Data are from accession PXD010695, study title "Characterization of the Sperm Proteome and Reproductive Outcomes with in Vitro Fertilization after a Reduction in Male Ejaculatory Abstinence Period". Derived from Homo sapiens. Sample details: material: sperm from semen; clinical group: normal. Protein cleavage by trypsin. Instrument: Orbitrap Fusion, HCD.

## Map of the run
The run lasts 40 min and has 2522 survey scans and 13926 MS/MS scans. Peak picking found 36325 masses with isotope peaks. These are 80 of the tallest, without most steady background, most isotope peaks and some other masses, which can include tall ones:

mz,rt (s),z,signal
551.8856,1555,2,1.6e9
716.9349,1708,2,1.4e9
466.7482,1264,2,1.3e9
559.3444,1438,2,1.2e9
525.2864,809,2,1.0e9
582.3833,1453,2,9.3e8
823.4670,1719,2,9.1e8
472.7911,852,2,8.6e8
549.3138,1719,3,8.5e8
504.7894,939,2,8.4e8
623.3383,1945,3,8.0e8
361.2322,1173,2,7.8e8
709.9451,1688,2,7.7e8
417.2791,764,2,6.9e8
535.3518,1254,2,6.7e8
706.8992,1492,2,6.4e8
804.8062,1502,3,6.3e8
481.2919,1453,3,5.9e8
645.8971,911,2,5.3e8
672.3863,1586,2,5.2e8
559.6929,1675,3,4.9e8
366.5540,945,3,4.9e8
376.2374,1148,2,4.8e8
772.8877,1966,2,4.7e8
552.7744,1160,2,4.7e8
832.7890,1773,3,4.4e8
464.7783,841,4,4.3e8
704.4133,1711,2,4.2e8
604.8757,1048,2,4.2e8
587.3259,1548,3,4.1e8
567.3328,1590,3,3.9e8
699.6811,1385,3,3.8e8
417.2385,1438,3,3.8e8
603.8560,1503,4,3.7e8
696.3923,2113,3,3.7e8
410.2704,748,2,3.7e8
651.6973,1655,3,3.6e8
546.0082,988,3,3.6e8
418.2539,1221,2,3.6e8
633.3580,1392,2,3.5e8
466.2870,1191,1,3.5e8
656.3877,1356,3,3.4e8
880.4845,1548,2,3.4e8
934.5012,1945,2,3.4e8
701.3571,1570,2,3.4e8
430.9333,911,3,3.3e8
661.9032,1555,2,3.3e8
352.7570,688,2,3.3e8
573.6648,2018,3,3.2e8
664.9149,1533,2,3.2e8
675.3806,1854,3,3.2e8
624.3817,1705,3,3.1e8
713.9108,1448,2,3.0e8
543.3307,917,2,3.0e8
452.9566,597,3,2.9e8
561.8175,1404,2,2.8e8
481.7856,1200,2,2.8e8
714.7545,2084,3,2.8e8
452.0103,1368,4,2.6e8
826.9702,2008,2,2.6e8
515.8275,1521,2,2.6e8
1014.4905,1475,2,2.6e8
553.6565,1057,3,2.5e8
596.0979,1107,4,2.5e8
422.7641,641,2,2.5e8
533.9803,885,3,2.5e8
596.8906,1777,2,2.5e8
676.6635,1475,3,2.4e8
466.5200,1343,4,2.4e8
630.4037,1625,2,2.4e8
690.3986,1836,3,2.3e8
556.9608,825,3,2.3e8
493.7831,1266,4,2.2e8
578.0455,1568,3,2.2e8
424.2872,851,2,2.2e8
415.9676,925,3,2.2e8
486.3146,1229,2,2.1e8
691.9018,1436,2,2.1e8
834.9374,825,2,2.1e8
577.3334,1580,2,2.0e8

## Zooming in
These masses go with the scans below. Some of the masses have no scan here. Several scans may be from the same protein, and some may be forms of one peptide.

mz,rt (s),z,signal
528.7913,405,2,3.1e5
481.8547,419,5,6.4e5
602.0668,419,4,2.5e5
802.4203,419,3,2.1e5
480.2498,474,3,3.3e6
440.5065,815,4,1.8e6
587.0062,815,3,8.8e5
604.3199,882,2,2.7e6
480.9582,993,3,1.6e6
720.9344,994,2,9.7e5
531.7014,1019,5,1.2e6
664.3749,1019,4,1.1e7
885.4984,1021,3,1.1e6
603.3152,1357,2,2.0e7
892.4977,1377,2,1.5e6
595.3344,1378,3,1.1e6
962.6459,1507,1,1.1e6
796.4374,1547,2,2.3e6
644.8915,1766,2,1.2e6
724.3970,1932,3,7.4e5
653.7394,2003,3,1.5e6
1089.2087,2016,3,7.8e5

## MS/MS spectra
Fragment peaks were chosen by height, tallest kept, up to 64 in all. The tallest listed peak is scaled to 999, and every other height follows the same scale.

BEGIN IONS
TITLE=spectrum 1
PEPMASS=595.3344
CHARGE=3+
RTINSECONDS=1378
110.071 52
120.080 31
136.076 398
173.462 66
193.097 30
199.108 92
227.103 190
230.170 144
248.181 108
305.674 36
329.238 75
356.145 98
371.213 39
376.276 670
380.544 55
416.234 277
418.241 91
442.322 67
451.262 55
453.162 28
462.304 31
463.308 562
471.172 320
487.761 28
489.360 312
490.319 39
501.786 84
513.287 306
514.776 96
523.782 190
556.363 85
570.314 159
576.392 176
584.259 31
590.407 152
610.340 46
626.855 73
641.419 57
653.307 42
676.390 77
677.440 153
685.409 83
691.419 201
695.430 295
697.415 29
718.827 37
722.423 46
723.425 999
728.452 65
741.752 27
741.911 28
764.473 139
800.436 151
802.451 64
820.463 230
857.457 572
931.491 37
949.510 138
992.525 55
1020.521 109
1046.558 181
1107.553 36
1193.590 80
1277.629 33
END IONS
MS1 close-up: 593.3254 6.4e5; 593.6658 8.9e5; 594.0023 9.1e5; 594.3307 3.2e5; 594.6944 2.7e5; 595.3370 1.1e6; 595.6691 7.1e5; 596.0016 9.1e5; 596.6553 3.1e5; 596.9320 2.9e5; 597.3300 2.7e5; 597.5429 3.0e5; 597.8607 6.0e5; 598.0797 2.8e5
Call: [TMT6plex]-VLNEDGYSSTIK[TMT6plex] (confident, 99%)
Protein: DnaJ homolog subfamily B member 13 (DNAJB13, P59910)
Annotation: 376.276 is y1+ | 857.457 is b6+ | 136.076 is imm(Y) | 489.360 is y2+ | 677.440 is y4+ | 590.407 is y3+ | 800.436 is b5+ | 230.170 is whole tag | 764.473 is y5+ | 1020.521 is b7+ | 556.363 is b3+ | 685.409 is b4+ | 329.238 is b1+ | 442.322 is b2+ | 992.525 is a7+ | 1107.553 is b8+ | 1277.629 is b10-H2O+

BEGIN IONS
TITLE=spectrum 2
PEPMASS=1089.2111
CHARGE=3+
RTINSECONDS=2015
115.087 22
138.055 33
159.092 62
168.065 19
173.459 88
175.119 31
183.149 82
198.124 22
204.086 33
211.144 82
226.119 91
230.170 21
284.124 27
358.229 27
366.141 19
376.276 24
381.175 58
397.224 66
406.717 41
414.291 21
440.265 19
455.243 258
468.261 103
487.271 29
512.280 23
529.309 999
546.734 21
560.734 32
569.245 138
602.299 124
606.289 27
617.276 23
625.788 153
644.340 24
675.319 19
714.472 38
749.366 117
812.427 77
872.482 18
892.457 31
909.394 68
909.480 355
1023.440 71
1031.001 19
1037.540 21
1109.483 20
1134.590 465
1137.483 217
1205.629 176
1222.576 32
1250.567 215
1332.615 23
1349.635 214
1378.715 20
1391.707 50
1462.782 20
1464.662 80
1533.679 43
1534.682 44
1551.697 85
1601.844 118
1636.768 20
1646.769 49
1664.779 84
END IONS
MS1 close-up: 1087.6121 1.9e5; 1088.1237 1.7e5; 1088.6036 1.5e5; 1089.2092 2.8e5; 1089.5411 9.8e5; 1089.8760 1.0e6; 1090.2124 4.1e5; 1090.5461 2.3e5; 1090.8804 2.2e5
Call: [TMT6plex]-QEDFC[Carbamidomethyl]NNLVN[Deamidated]SLPLWAPQPPADPGSLR (confident, 99%)
Protein: CD177 antigen (CD177, Q8N6Q3)
Annotation: 529.309 is y5+ | 1134.590 is y11+ | 909.480 is y9+ | 455.243 is y9++ | 1137.483 is b7+ | 1250.567 is b8+ | 1349.635 is b9+ | 1205.629 is y12+ | 602.299 is b3+ | 1601.844 is y15+ | 749.366 is b4+ | 468.261 is int PLWA | 226.119 is int PQ | 1551.697 is b11+ | 1664.779 is b12+ | 211.144 is int LP | 183.149 is int LP-CO | 1464.662 is b10+ | 812.427 is y8+ | 1023.440 is b6+ | 909.394 is b5+ | 397.224 is int PLW | 159.092 is imm(W) | 381.175 is int PPAD | 1391.707 is y13+ | 1646.769 is b12-H2O+ | 1534.682 is b11-H2O+ iso1 | 1533.679 is b11-H2O+ | 406.717 is y8++ | 1222.576 is a8+ | 175.119 is y1+ | 892.457 is y9-NH3+ | 487.271 is b2+ | 284.124 is int PAD | 606.289 is int PQPPAD | 358.229 is b1+ | 644.340 is y6+ | 512.280 is y5-NH3+ | 1332.615 is b9-NH3+ | 198.124 is int PQ-CO | 1037.540 is y10+ | 230.170 is whole tag | 1109.483 is a7+

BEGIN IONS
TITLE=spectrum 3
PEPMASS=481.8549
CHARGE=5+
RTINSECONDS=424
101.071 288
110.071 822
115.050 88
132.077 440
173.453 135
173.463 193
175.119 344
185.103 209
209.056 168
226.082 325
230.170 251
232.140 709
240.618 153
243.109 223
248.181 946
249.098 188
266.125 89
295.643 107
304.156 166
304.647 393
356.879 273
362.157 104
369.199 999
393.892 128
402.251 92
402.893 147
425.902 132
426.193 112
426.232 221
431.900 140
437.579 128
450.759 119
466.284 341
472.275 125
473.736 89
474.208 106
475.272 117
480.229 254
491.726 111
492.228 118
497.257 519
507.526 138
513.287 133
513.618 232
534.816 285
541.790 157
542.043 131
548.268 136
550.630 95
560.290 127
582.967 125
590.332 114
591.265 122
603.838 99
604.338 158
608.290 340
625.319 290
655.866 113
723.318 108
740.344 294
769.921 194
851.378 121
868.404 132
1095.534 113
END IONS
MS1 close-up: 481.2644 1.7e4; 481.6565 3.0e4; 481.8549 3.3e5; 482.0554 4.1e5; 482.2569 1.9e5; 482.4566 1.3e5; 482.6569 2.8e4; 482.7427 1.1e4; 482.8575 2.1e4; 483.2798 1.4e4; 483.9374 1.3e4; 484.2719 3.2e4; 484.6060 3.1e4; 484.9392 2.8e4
Call: [TMT6plex]-NQHQTK[TMT6plex]N[Deamidated]LNQDQQHGR (probable, 85%); alternatively [TMT6plex]-NQHQ[Deamidated]TK[TMT6plex]NLNQDQQHGR (unlikely, 5%)
Positional isomers that this scan does not fully resolve.
Protein: Semenogelin-1 (SEMG1, P04279)
Annotation, taking the likeliest candidate: 369.199 is y3+ | 110.071 is imm(H) | 232.140 is y2+ | 497.257 is y4+ | 304.647 is y5-NH3++ | 175.119 is y1+ | 608.290 is y5-NH3+ | 740.344 is y6+ | 625.319 is y5+ | 101.071 is imm(Q) | 480.229 is y4-NH3+ | 230.170 is whole tag | 513.618 is b9+++ iso1 | 243.109 is int NQ | 185.103 is y3++ | 240.618 is y4-NH3++ | 548.268 is y9++ | 513.287 is b9+++ | 868.404 is y7+ | 437.579 is b7+++ | 472.275 is b2+ | 851.378 is y7-NH3+ | 492.228 is y8++ iso1 | 475.272 is b8+++ | 655.866 is b7++ | 1095.534 is y9+ | 426.193 is y7-NH3++ | 491.726 is y8++ | 723.318 is y6-NH3+ | 266.125 is int QH

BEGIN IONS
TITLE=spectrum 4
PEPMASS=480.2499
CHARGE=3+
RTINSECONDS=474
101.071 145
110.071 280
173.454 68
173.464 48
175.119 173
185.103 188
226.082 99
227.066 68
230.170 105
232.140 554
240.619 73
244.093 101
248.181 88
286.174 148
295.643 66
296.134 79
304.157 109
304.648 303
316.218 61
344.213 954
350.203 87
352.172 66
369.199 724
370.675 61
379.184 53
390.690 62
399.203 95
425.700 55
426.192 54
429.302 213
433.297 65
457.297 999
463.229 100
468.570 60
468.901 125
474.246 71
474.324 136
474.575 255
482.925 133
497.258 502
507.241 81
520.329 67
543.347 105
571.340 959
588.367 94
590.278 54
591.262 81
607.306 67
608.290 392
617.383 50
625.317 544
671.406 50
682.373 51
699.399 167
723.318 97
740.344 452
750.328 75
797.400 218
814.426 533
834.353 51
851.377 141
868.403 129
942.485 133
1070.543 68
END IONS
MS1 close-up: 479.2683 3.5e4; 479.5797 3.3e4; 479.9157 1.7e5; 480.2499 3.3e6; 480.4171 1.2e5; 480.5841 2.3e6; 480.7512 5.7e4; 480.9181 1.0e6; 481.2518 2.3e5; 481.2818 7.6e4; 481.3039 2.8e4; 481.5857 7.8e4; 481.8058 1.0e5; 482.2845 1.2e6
Relative to scan 3, this peptide measures about 966.51 Da lighter. Recurring here: that scan's y1+, y2+, y3+, y3++, y4+, y5+, y6+ and y7+.
Call: [TMT6plex]-NLNQDQQHGR (confident, 99%)
Protein: Semenogelin-1 (SEMG1, P04279)
Annotation: 457.297 is b2+ | 571.340 is b3+ | 344.213 is b1+ | 369.199 is y3+ | 232.140 is y2+ | 625.317 is y5+ | 814.426 is b5+ | 497.258 is y4+ | 740.344 is y6+ | 608.290 is y5-NH3+ | 304.648 is y5-NH3++ | 110.071 is imm(H) | 474.575 is precursor-NH3+++ | 797.400 is b5-NH3+ | 429.302 is a2+ | 185.103 is y3++ | 175.119 is y1+ | 699.399 is b4+ | 101.071 is imm(Q) | 851.377 is y7-NH3+ | 942.485 is b6+ | 868.403 is y7+ | 230.170 is whole tag | 543.347 is a3+ | 244.093 is int QD | 723.318 is y6-NH3+ | 240.619 is y4-NH3++ | 474.246 is precursor-H2O+++ | 1070.543 is b7+ | 352.172 is y3-NH3+ | 316.218 is a1+ | 370.675 is y6++ | 425.700 is y7-H2O++ | 426.192 is y7-NH3++ | 682.373 is b4-NH3+ | 671.406 is a4+

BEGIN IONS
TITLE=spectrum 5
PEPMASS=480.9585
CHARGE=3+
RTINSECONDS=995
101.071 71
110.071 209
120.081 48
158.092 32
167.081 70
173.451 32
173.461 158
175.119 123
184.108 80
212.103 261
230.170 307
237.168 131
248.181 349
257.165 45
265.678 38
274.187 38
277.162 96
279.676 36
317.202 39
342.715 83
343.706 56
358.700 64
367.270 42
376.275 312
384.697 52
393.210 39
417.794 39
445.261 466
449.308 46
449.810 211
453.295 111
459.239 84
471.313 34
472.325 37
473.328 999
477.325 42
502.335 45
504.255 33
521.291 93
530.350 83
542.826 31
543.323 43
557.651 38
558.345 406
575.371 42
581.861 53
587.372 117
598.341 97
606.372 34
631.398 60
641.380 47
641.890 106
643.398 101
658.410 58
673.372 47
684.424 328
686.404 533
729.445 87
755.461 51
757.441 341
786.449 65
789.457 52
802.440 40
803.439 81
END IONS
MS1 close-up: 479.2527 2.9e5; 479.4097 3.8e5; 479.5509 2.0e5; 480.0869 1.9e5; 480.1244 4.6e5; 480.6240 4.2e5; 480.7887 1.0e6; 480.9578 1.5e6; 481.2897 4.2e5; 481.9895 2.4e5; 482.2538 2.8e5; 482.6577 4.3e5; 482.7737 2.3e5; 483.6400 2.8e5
Call: [TMT6plex]-SQIQAPNPK[TMT6plex] (confident, 99%)
Protein: Semenogelin-1 (SEMG1, P04279)
Annotation: 473.328 is y2+ | 686.404 is b4+ | 445.261 is b2+ | 558.345 is b3+ | 757.441 is b5+ | 684.424 is y4+ | 376.275 is y1+ | 230.170 is whole tag | 212.103 is int PN | 237.168 is y2++ | 587.372 is y3+ | 729.445 is a5+ | 342.715 is y4++ | 530.350 is a3+ | 184.108 is int PN-CO | 101.071 is imm(Q) | 658.410 is a4+ | 755.461 is y5+ | 317.202 is b1+

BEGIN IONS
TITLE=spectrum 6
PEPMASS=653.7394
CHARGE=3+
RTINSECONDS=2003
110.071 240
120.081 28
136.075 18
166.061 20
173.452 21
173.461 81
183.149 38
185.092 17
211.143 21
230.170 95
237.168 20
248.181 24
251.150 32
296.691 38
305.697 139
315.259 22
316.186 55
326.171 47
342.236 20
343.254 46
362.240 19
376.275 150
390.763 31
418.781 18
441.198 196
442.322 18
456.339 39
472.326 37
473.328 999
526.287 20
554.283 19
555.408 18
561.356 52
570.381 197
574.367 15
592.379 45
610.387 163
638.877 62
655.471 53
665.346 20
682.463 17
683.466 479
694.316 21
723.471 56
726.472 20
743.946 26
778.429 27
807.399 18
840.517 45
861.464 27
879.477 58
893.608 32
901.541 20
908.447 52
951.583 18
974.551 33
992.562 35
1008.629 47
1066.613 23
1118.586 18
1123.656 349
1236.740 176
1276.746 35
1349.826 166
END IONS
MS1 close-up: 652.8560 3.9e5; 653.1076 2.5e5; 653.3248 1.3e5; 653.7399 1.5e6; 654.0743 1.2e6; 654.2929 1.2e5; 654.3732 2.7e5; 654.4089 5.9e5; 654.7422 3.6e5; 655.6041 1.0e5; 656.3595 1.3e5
Call: [TMT6plex]-LLNIPIN[Deamidated]DIIHPK[TMT6plex] (confident, 99%)
Protein: DnaJ homolog subfamily B member 13 (DNAJB13, P59910)
Annotation: 473.328 is y2+ | 683.466 is b4+ | 1123.656 is b8+ | 110.071 is imm(H) | 570.381 is b3+ | 441.198 is int PIN[Deamidated]D | 1236.740 is b9+ | 1349.826 is b10+ | 610.387 is y3+ | 376.275 is y1+ | 305.697 is y3++ | 230.170 is whole tag | 638.877 is y9++ | 723.471 is y4+ | 655.471 is a4+ | 1008.629 is b7+ | 326.171 is int PIN[Deamidated] | 343.254 is b1+ | 592.379 is y3-H2O+ | 456.339 is b2+ | 183.149 is int IP-CO | 1276.746 is y9+ | 251.150 is int IH | 893.608 is b6+ | 743.946 is b11++ | 1066.613 is y7+ | 315.259 is a1+ | 211.143 is int IP | 237.168 is y2++ | 362.240 is y4++ | 554.283 is int PIN[Deamidated]DI | 951.583 is y6+ | 418.781 is y5++

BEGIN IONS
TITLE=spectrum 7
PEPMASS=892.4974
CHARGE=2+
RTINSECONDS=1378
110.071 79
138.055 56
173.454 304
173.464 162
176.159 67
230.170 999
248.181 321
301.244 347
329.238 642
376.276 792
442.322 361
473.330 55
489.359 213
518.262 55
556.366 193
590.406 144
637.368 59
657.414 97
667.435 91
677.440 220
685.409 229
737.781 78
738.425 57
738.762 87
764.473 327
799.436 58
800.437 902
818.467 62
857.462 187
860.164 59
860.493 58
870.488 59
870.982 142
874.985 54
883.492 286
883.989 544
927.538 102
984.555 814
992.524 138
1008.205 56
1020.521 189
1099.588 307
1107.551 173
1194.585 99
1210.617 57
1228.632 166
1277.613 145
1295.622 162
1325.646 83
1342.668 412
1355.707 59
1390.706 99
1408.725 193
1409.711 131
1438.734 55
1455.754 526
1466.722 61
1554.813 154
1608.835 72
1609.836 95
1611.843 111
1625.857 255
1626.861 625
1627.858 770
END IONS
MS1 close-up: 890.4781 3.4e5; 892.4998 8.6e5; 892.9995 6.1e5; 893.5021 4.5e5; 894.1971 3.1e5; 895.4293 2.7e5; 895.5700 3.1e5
The same neutral mass as scan 1, in a different charge state and at about the same time. The peaks in common include that scan's b6+, b7+, b8+, y1+, y2+, y3+, y4+ and y5+.
Call: [TMT6plex]-VLNEDGYSSTIK[TMT6plex] (confident, 99%)
Protein: DnaJ homolog subfamily B member 13 (DNAJB13, P59910)
Annotation: 230.170 is whole tag | 800.437 is b5+ | 984.555 is y7+ | 376.276 is y1+ | 329.238 is b1+ | 883.989 is precursor-NH3++ | 1455.754 is y11+ | 1342.668 is y10+ | 442.322 is b2+ | 301.244 is a1+ | 764.473 is y5+ | 1099.588 is y8+ | 883.492 is precursor-H2O++ | 685.409 is b4+ | 677.440 is y4+ | 489.359 is y2+ | 556.366 is b3+ | 1408.725 is b11+ | 1020.521 is b7+ | 857.462 is b6+ | 1107.551 is b8+ | 1228.632 is y9+ | 1295.622 is b10+ | 1277.613 is b10-H2O+ | 590.406 is y3+ | 992.524 is a7+ | 927.538 is y6+ | 1390.706 is b11-H2O+ | 1194.585 is b9+ | 657.414 is a4+ | 1325.646 is y10-NH3+ | 1210.617 is y9-H2O+ | 1438.734 is y11-NH3+

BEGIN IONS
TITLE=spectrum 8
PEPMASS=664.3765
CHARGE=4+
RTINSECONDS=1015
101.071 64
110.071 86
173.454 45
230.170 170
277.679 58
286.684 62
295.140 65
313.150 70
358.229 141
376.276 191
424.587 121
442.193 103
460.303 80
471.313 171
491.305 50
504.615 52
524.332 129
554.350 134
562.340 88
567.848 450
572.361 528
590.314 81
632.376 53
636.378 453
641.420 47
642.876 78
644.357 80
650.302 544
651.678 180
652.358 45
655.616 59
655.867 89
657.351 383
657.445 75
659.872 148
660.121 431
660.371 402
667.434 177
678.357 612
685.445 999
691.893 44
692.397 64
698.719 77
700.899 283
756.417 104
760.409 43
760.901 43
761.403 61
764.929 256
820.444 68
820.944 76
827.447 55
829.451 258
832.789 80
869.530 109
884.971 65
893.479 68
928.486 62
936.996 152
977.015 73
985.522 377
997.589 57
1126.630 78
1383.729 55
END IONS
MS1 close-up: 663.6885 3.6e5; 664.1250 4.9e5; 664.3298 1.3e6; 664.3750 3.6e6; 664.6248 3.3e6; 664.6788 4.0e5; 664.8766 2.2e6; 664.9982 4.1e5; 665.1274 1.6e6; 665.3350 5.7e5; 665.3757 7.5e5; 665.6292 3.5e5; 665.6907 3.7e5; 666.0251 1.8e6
Call: [TMT6plex]-QITIPSQEQEHSQK[TMT6plex]AN[Deamidated]K[TMT6plex] (confident, 99%)
Protein: Semenogelin-1 (SEMG1, P04279)
Annotation: 685.445 is b4+ | 572.361 is b3+ | 636.378 is y7++ | 567.848 is y6++ | 660.121 is precursor-NH3++++ | 660.371 is precursor-NH3++++ iso1 | 657.351 is y13+++ | 985.522 is y13++ | 700.899 is y8++ | 829.451 is y10++ | 764.929 is y9++ | 376.276 is y1+ | 667.434 is b4-H2O+ | 471.313 is b2+ | 230.170 is whole tag | 936.996 is y12++ | 659.872 is precursor-H2O++++ | 358.229 is b1+ | 554.350 is b3-H2O+ | 524.332 is y5++ | 424.587 is y7+++ | 869.530 is b6+ | 756.417 is y9-NH3++ | 442.193 is int PSQE | 562.340 is y3+ | 110.071 is imm(H) | 460.303 is y4++ | 1126.630 is b8+ | 820.944 is y10-NH3++ | 977.015 is y13-NH3++ | 313.150 is int PSQ | 820.444 is y10-H2O++ | 893.479 is y11++ | 884.971 is y11-NH3++ | 295.140 is int PSQ-H2O | 101.071 is imm(Q) | 692.397 is y8-H2O++ iso1 | 928.486 is y12-NH3++ | 761.403 is b11++ iso1 | 997.589 is b7+ | 1383.729 is b10+ | 491.305 is y2+ | 691.893 is y8-H2O++ | 760.901 is b11++ | 760.409 is b16+++

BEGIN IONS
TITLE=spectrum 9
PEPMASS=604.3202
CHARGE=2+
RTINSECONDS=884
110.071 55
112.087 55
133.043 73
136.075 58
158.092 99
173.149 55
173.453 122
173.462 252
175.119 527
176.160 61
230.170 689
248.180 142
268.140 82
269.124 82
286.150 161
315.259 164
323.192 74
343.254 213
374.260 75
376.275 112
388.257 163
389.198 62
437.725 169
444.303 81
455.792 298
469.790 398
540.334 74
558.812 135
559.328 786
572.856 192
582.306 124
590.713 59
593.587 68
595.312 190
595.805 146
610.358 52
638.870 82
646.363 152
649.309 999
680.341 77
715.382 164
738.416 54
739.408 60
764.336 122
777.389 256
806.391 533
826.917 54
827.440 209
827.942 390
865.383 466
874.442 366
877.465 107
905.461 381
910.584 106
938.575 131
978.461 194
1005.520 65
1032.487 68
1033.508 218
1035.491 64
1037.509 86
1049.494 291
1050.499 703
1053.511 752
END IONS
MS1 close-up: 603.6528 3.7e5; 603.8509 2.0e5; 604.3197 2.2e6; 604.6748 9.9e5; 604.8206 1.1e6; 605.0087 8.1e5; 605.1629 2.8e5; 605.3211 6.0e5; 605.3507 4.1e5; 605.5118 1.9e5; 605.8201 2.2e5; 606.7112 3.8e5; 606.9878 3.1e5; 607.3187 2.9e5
Call: [TMT6plex]-LTDSC[Carbamidomethyl]VQR (confident, 99%)
Protein: Iron-sulfur cluster assembly 2 homolog, mitochondrial (ISCA2, Q86U28)
Annotation: 649.309 is y5+ | 559.328 is b3+ | 230.170 is whole tag | 806.391 is b5+ | 175.119 is y1+ | 865.383 is y7+ | 905.461 is b6+ | 343.254 is b1+ | 595.312 is precursor-H2O++ | 315.259 is a1+ | 286.150 is y2-NH3+ | 646.363 is b4+ | 595.805 is precursor-NH3++ | 764.336 is y6+ | 877.465 is a6+ | 158.092 is y1-NH3+ | 444.303 is b2+ | 133.043 is imm(C(cam)) | 112.087 is imm(R-NH3)

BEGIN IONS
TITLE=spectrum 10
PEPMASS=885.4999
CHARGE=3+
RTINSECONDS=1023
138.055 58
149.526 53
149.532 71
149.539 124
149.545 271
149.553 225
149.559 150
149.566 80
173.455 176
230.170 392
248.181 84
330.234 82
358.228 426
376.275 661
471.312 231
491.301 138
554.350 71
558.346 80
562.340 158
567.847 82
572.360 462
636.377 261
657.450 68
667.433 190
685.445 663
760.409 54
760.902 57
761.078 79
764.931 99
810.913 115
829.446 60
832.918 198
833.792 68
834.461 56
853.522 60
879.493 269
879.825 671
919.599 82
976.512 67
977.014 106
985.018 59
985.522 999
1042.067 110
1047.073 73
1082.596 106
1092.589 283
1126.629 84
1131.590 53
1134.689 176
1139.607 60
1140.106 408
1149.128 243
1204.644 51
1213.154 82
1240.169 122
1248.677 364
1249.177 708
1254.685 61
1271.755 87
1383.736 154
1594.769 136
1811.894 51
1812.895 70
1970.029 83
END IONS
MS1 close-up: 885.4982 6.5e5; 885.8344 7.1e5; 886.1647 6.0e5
The same neutral mass as scan 8, in a different charge state and at about the same time. Shared peaks include scan 8's y1+, y2+, y3+, y6++, y7++, y9++, y10++ and y13++.
Call: [TMT6plex]-QITIPSQEQEHSQK[TMT6plex]AN[Deamidated]K[TMT6plex] (confident, 99%)
Protein: Semenogelin-1 (SEMG1, P04279)
Annotation: 985.522 is y13++ | 879.825 is precursor-NH3+++ | 685.445 is b4+ | 376.275 is y1+ | 572.360 is b3+ | 358.228 is b1+ | 1140.106 is b16++ | 230.170 is whole tag | 1092.589 is y15++ | 879.493 is precursor-H2O+++ | 636.377 is y7++ | 1149.128 is y16++ | 471.312 is b2+ | 667.433 is b4-H2O+ | 1134.689 is y6+ | 562.340 is y3+ | 1383.736 is b10+ | 491.301 is y2+ | 1042.067 is y14++ | 1082.596 is b15++ | 977.014 is y13-NH3++ | 764.931 is y9++ | 1271.755 is y7+ | 1126.629 is b8+ | 1970.029 is y13+ | 330.234 is a1+ | 919.599 is y4+ | 567.847 is y6++ | 1047.073 is b14++ | 554.350 is b3-H2O+ | 657.450 is a4+ | 976.512 is y13-H2O++ | 1254.685 is b9+ | 829.446 is y10++ | 760.902 is b11++ | 1131.590 is b16-NH3++

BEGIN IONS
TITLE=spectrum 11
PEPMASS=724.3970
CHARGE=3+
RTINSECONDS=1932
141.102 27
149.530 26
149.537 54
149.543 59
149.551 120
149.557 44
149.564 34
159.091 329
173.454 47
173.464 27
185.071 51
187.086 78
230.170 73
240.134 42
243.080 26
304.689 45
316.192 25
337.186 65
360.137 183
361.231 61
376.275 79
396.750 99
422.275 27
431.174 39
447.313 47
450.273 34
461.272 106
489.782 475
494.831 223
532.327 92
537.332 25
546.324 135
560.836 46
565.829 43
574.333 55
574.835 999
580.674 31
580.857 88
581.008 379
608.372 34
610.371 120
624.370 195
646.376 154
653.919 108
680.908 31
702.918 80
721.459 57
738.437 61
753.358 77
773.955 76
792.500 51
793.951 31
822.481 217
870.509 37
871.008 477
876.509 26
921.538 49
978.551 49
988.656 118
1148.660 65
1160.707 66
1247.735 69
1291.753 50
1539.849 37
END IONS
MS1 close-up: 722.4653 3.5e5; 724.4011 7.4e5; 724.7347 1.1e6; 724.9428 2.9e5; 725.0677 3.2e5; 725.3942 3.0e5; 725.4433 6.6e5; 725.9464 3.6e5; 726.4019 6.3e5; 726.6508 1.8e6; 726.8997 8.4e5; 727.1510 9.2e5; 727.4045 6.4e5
Call: [Acetyl]-MWAPPAAIMGDGPTK[TMT6plex]K[TMT6plex] (confident, 99%)
Protein: Actin-like protein 7A (ACTL7A, Q9Y615)
Annotation: 871.008 is y13++ | 581.008 is y13+++ | 159.091 is imm(W) | 494.831 is y5++ | 822.481 is y12++ | 360.137 is b2+ | 646.376 is y8++ | 988.656 is y5+ | 580.857 is y7++ | 702.918 is y9++ | 376.275 is y1+ | 773.955 is y11++ | 230.170 is whole tag | 1160.707 is y7+ | 337.186 is int APPA | 738.437 is y10++ | 1291.753 is y8+ | 240.134 is int PAA | 431.174 is b3+ | 450.273 is int PPAAI

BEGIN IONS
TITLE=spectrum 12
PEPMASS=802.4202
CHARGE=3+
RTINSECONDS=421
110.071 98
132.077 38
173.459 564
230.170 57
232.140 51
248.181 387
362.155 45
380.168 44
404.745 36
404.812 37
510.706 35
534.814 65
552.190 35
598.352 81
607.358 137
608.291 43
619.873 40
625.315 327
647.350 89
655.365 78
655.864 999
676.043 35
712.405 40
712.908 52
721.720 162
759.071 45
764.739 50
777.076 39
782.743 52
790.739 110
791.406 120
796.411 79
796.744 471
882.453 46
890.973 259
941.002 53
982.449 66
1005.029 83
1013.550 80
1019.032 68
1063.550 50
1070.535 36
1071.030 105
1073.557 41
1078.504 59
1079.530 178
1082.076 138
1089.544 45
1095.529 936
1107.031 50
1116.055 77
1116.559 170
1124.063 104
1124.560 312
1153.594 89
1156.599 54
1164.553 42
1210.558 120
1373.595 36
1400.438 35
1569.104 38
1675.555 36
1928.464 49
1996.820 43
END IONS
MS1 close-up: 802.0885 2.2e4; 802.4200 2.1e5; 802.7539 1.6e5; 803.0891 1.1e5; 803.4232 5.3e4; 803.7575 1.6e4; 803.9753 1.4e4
The same neutral mass as scan 3, in a different charge state and at about the same time. Recurring here: scan 3's b7++, y2+, y5+ and y9+.
Call: [TMT6plex]-NQHQTK[TMT6plex]N[Deamidated]LNQDQQHGR (probable, 90%)
Protein: Semenogelin-1 (SEMG1, P04279)
Annotation: 655.864 is b7++ | 1095.529 is y9+ | 796.744 is precursor-NH3+++ | 625.315 is y5+ | 890.973 is b11++ | 1210.558 is y10+ | 110.071 is imm(H) | 647.350 is b7-NH3++ | 598.352 is b6++ | 796.411 is precursor-H2O+++ | 1019.032 is b13++ | 982.449 is y8+ | 1078.504 is y9-NH3+ | 230.170 is whole tag | 712.908 is b8++ iso1 | 232.140 is y2+ | 882.453 is b11-NH3++ | 608.291 is y5-NH3+ | 712.405 is b8++

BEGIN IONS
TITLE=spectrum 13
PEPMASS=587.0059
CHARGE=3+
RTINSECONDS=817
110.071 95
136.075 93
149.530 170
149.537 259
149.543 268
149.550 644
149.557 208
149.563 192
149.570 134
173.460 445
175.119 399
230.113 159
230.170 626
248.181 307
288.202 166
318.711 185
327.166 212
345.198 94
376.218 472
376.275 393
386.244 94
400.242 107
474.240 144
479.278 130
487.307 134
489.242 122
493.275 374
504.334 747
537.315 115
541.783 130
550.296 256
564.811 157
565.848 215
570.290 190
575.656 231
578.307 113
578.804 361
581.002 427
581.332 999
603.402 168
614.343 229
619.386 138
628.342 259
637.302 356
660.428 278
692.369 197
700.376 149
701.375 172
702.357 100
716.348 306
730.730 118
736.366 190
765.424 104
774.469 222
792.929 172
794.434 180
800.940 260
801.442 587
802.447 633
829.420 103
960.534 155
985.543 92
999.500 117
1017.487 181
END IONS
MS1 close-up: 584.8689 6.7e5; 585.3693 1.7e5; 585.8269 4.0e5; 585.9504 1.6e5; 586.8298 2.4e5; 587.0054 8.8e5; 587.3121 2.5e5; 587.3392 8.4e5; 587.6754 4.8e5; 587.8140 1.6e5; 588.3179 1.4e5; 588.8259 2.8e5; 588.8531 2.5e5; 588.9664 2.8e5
Call: [TMT6plex]-RLHYGENGVQK[TMT6plex] (confident, 99%)
Protein: Semenogelin-1 (SEMG1, P04279)
Annotation: 581.332 is precursor-NH3+++ | 504.334 is y2+ | 230.170 is whole tag | 581.002 is precursor-H2O+++ | 376.275 is y1+ | 493.275 is b6++ | 578.804 is b8++ | 660.428 is y4+ | 628.342 is b9++ | 550.296 is b7++ | 774.469 is y5+ | 692.369 is b10++ | 570.290 is b8-NH3++ | 318.711 is b3++ | 603.402 is y3+ | 960.534 is y7+ | 619.386 is b3-NH3+ | 487.307 is y2-NH3+ | 541.783 is b7-NH3++ | 400.242 is b4++ | 110.071 is imm(H) | 136.075 is imm(Y) | 985.543 is b6+
Apparently also in the isolation window: [TMT6plex]-DEYPPPAR (2+), giving 175.119 is y1+ | 474.240 is b2+ | 537.315 is y5+ | 637.302 is b3+ | 700.376 is y6+ | 829.420 is y7+ | 999.500 is b7+

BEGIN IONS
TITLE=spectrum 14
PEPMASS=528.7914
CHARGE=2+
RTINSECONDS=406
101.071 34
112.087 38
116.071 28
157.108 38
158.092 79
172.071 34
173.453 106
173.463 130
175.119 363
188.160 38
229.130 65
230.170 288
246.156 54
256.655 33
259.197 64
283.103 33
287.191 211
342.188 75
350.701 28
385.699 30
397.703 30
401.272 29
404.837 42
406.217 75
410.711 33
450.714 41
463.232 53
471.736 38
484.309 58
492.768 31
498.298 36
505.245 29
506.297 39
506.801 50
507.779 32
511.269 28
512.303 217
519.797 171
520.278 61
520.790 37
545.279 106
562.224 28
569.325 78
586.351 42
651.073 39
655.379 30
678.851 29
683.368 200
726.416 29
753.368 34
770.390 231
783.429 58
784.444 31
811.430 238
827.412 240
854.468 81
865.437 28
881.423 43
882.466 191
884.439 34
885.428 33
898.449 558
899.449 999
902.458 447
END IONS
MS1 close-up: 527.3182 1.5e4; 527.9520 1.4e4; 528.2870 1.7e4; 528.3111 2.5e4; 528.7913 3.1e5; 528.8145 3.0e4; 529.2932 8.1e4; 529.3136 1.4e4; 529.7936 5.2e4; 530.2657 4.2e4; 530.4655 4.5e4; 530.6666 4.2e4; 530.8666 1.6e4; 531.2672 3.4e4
Call: [TMT6plex]-GPQGNQAR (confident, 99%)
Protein: Autophagy-related protein 2 homolog B (ATG2B, Q96BY7)
Annotation: 175.119 is y1+ | 230.170 is whole tag | 811.430 is b6+ | 770.390 is y7+ | 512.303 is b3+ | 287.191 is b1+ | 683.368 is b5+ | 882.466 is b7+ | 545.279 is y5+ | 854.468 is a7+ | 158.092 is y1-NH3+ | 569.325 is b4+ | 229.130 is y2-NH3+ | 259.197 is a1+ | 520.278 is precursor-NH3++ | 484.309 is a3+ | 783.429 is a6+ | 246.156 is y2+ | 157.108 is y1-H2O+ | 112.087 is imm(R-NH3) | 101.071 is imm(Q) | 753.368 is y7-NH3+ | 385.699 is y7++ | 865.437 is b7-NH3+

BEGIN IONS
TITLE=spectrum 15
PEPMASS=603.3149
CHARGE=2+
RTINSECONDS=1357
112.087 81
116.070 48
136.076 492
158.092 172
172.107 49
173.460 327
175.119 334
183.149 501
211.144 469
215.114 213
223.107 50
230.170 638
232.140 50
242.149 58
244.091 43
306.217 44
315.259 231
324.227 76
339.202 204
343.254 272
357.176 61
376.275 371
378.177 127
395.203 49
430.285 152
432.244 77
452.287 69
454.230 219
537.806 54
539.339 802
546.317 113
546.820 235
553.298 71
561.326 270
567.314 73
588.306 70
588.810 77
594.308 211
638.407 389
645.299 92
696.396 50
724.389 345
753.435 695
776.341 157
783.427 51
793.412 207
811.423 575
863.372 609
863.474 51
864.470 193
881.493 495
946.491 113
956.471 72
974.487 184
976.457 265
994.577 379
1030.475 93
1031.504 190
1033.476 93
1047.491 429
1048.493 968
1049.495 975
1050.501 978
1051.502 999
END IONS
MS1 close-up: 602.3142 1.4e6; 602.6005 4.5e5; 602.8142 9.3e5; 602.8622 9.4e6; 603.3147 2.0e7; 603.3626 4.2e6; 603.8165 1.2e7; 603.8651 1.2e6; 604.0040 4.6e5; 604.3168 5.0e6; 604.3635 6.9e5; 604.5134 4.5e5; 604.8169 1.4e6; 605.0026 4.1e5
Call: [TMT6plex]-LSMYSYGR (confident, 99%)
Protein: Actin-like protein 7A (ACTL7A, Q9Y615)
Annotation: 230.170 is whole tag | 863.372 is y7+ | 811.423 is b5+ | 136.076 is imm(Y) | 724.389 is b4+ | 175.119 is y1+ | 343.254 is b1+ | 561.326 is b3+ | 315.259 is a1+ | 215.114 is y2-NH3+ | 594.308 is precursor-H2O++ | 793.412 is b5-H2O+ | 1031.504 is b7+ | 974.487 is b6+ | 158.092 is y1-NH3+ | 776.341 is y6+ | 430.285 is b2+ | 378.177 is y3-NH3+ | 946.491 is a6+ | 645.299 is y5+ | 112.087 is imm(R-NH3) | 956.471 is b6-H2O+ | 783.427 is a5+ | 232.140 is y2+ | 696.396 is a4+ | 395.203 is y3+

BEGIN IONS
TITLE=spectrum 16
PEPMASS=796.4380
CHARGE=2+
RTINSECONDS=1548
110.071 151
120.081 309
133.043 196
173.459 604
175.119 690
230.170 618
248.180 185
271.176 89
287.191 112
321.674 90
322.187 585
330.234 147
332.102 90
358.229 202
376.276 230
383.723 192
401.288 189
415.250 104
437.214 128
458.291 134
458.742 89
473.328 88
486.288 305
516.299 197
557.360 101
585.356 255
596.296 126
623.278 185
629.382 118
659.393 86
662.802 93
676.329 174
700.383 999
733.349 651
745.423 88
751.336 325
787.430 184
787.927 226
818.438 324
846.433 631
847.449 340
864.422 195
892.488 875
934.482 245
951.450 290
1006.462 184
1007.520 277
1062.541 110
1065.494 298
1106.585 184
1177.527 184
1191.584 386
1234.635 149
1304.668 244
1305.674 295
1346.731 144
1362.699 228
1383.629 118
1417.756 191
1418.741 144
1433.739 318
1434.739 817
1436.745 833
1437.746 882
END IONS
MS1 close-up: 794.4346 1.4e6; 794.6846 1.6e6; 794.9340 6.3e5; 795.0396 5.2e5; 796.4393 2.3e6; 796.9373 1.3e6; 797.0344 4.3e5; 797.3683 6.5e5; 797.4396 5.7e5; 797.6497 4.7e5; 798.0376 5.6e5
Call: [TMT6plex]-GAQVDFSQELIR (confident, 99%)
Protein: Iron-sulfur cluster assembly 2 homolog, mitochondrial (ISCA2, Q86U28)
Annotation: 700.383 is b5+ | 892.488 is y7+ | 175.119 is y1+ | 230.170 is whole tag | 1191.584 is b9+ | 847.449 is b6+ | 120.081 is imm(F) | 486.288 is b3+ | 1305.674 is y11+ | 1007.520 is y8+ | 585.356 is b4+ | 934.482 is b7+ | 1304.668 is b10+ | 787.927 is precursor-NH3++ | 358.229 is b2+ | 1417.756 is b11+ | 401.288 is y3+ | 787.430 is precursor-H2O++ | 1106.585 is y9+ | 1234.635 is y10+ | 330.234 is a2+ | 458.291 is a3+ | 287.191 is b1+ | 1062.541 is b8+ | 557.360 is a4+ | 271.176 is y2-NH3+ | 745.423 is y6+

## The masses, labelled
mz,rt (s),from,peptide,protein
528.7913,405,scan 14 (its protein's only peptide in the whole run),[TMT6plex]-GPQGNQAR,ATG2B (rests on one peptide)
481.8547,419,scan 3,[TMT6plex]-NQHQTK[TMT6plex]N[Deamidated]LNQDQQHGR (site uncertain),SEMG1
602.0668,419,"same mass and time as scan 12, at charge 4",[TMT6plex]-NQHQTK[TMT6plex]N[Deamidated]LNQDQQHGR,SEMG1
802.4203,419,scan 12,[TMT6plex]-NQHQTK[TMT6plex]N[Deamidated]LNQDQQHGR,SEMG1
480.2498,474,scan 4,[TMT6plex]-NLNQDQQHGR,SEMG1
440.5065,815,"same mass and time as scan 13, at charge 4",[TMT6plex]-RLHYGENGVQK[TMT6plex],SEMG1
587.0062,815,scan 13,[TMT6plex]-RLHYGENGVQK[TMT6plex],SEMG1
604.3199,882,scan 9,[TMT6plex]-LTDSC[Carbamidomethyl]VQR,ISCA2
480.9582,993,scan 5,[TMT6plex]-SQIQAPNPK[TMT6plex],SEMG1
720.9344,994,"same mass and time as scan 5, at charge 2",[TMT6plex]-SQIQAPNPK[TMT6plex],SEMG1
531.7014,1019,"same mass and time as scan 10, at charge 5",[TMT6plex]-QITIPSQEQEHSQK[TMT6plex]AN[Deamidated]K[TMT6plex],SEMG1
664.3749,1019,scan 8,[TMT6plex]-QITIPSQEQEHSQK[TMT6plex]AN[Deamidated]K[TMT6plex],SEMG1
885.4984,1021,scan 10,[TMT6plex]-QITIPSQEQEHSQK[TMT6plex]AN[Deamidated]K[TMT6plex],SEMG1
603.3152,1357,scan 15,[TMT6plex]-LSMYSYGR,ACTL7A
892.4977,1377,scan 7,[TMT6plex]-VLNEDGYSSTIK[TMT6plex],DNAJB13
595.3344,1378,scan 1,[TMT6plex]-VLNEDGYSSTIK[TMT6plex],DNAJB13
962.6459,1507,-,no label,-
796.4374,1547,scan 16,[TMT6plex]-GAQVDFSQELIR,ISCA2
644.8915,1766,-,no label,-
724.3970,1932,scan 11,[Acetyl]-MWAPPAAIMGDGPTK[TMT6plex]K[TMT6plex],ACTL7A
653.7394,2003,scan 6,[TMT6plex]-LLNIPIN[Deamidated]DIIHPK[TMT6plex],DNAJB13
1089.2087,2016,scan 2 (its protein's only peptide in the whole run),[TMT6plex]-QEDFC[Carbamidomethyl]NNLVN[Deamidated]SLPLWAPQPPADPGSLR,CD177 (rests on one peptide)

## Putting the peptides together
- Scans 1, 6 and 7: 2 peptides of DnaJ homolog subfamily B member 13 (DNAJB13, P59910). These scans cover residues 165-176 and 256-268 of its 316 residues.
- Scans 3, 4, 5, 8, 10, 12 and 13: 5 peptides of Semenogelin-1 (SEMG1, P04279). These scans cover residues 266-281, 297-307, 329-345 and 386-394 of its 462 residues.
- Scans 9 and 16: 2 peptides of Iron-sulfur cluster assembly 2 homolog, mitochondrial (ISCA2, Q86U28). These scans cover residues 52-59 and 118-129 of its 154 residues.
- Scans 11 and 15: 2 peptides of Actin-like protein 7A (ACTL7A, Q9Y615). These scans cover residues 1-16 and 204-211 of its 435 residues.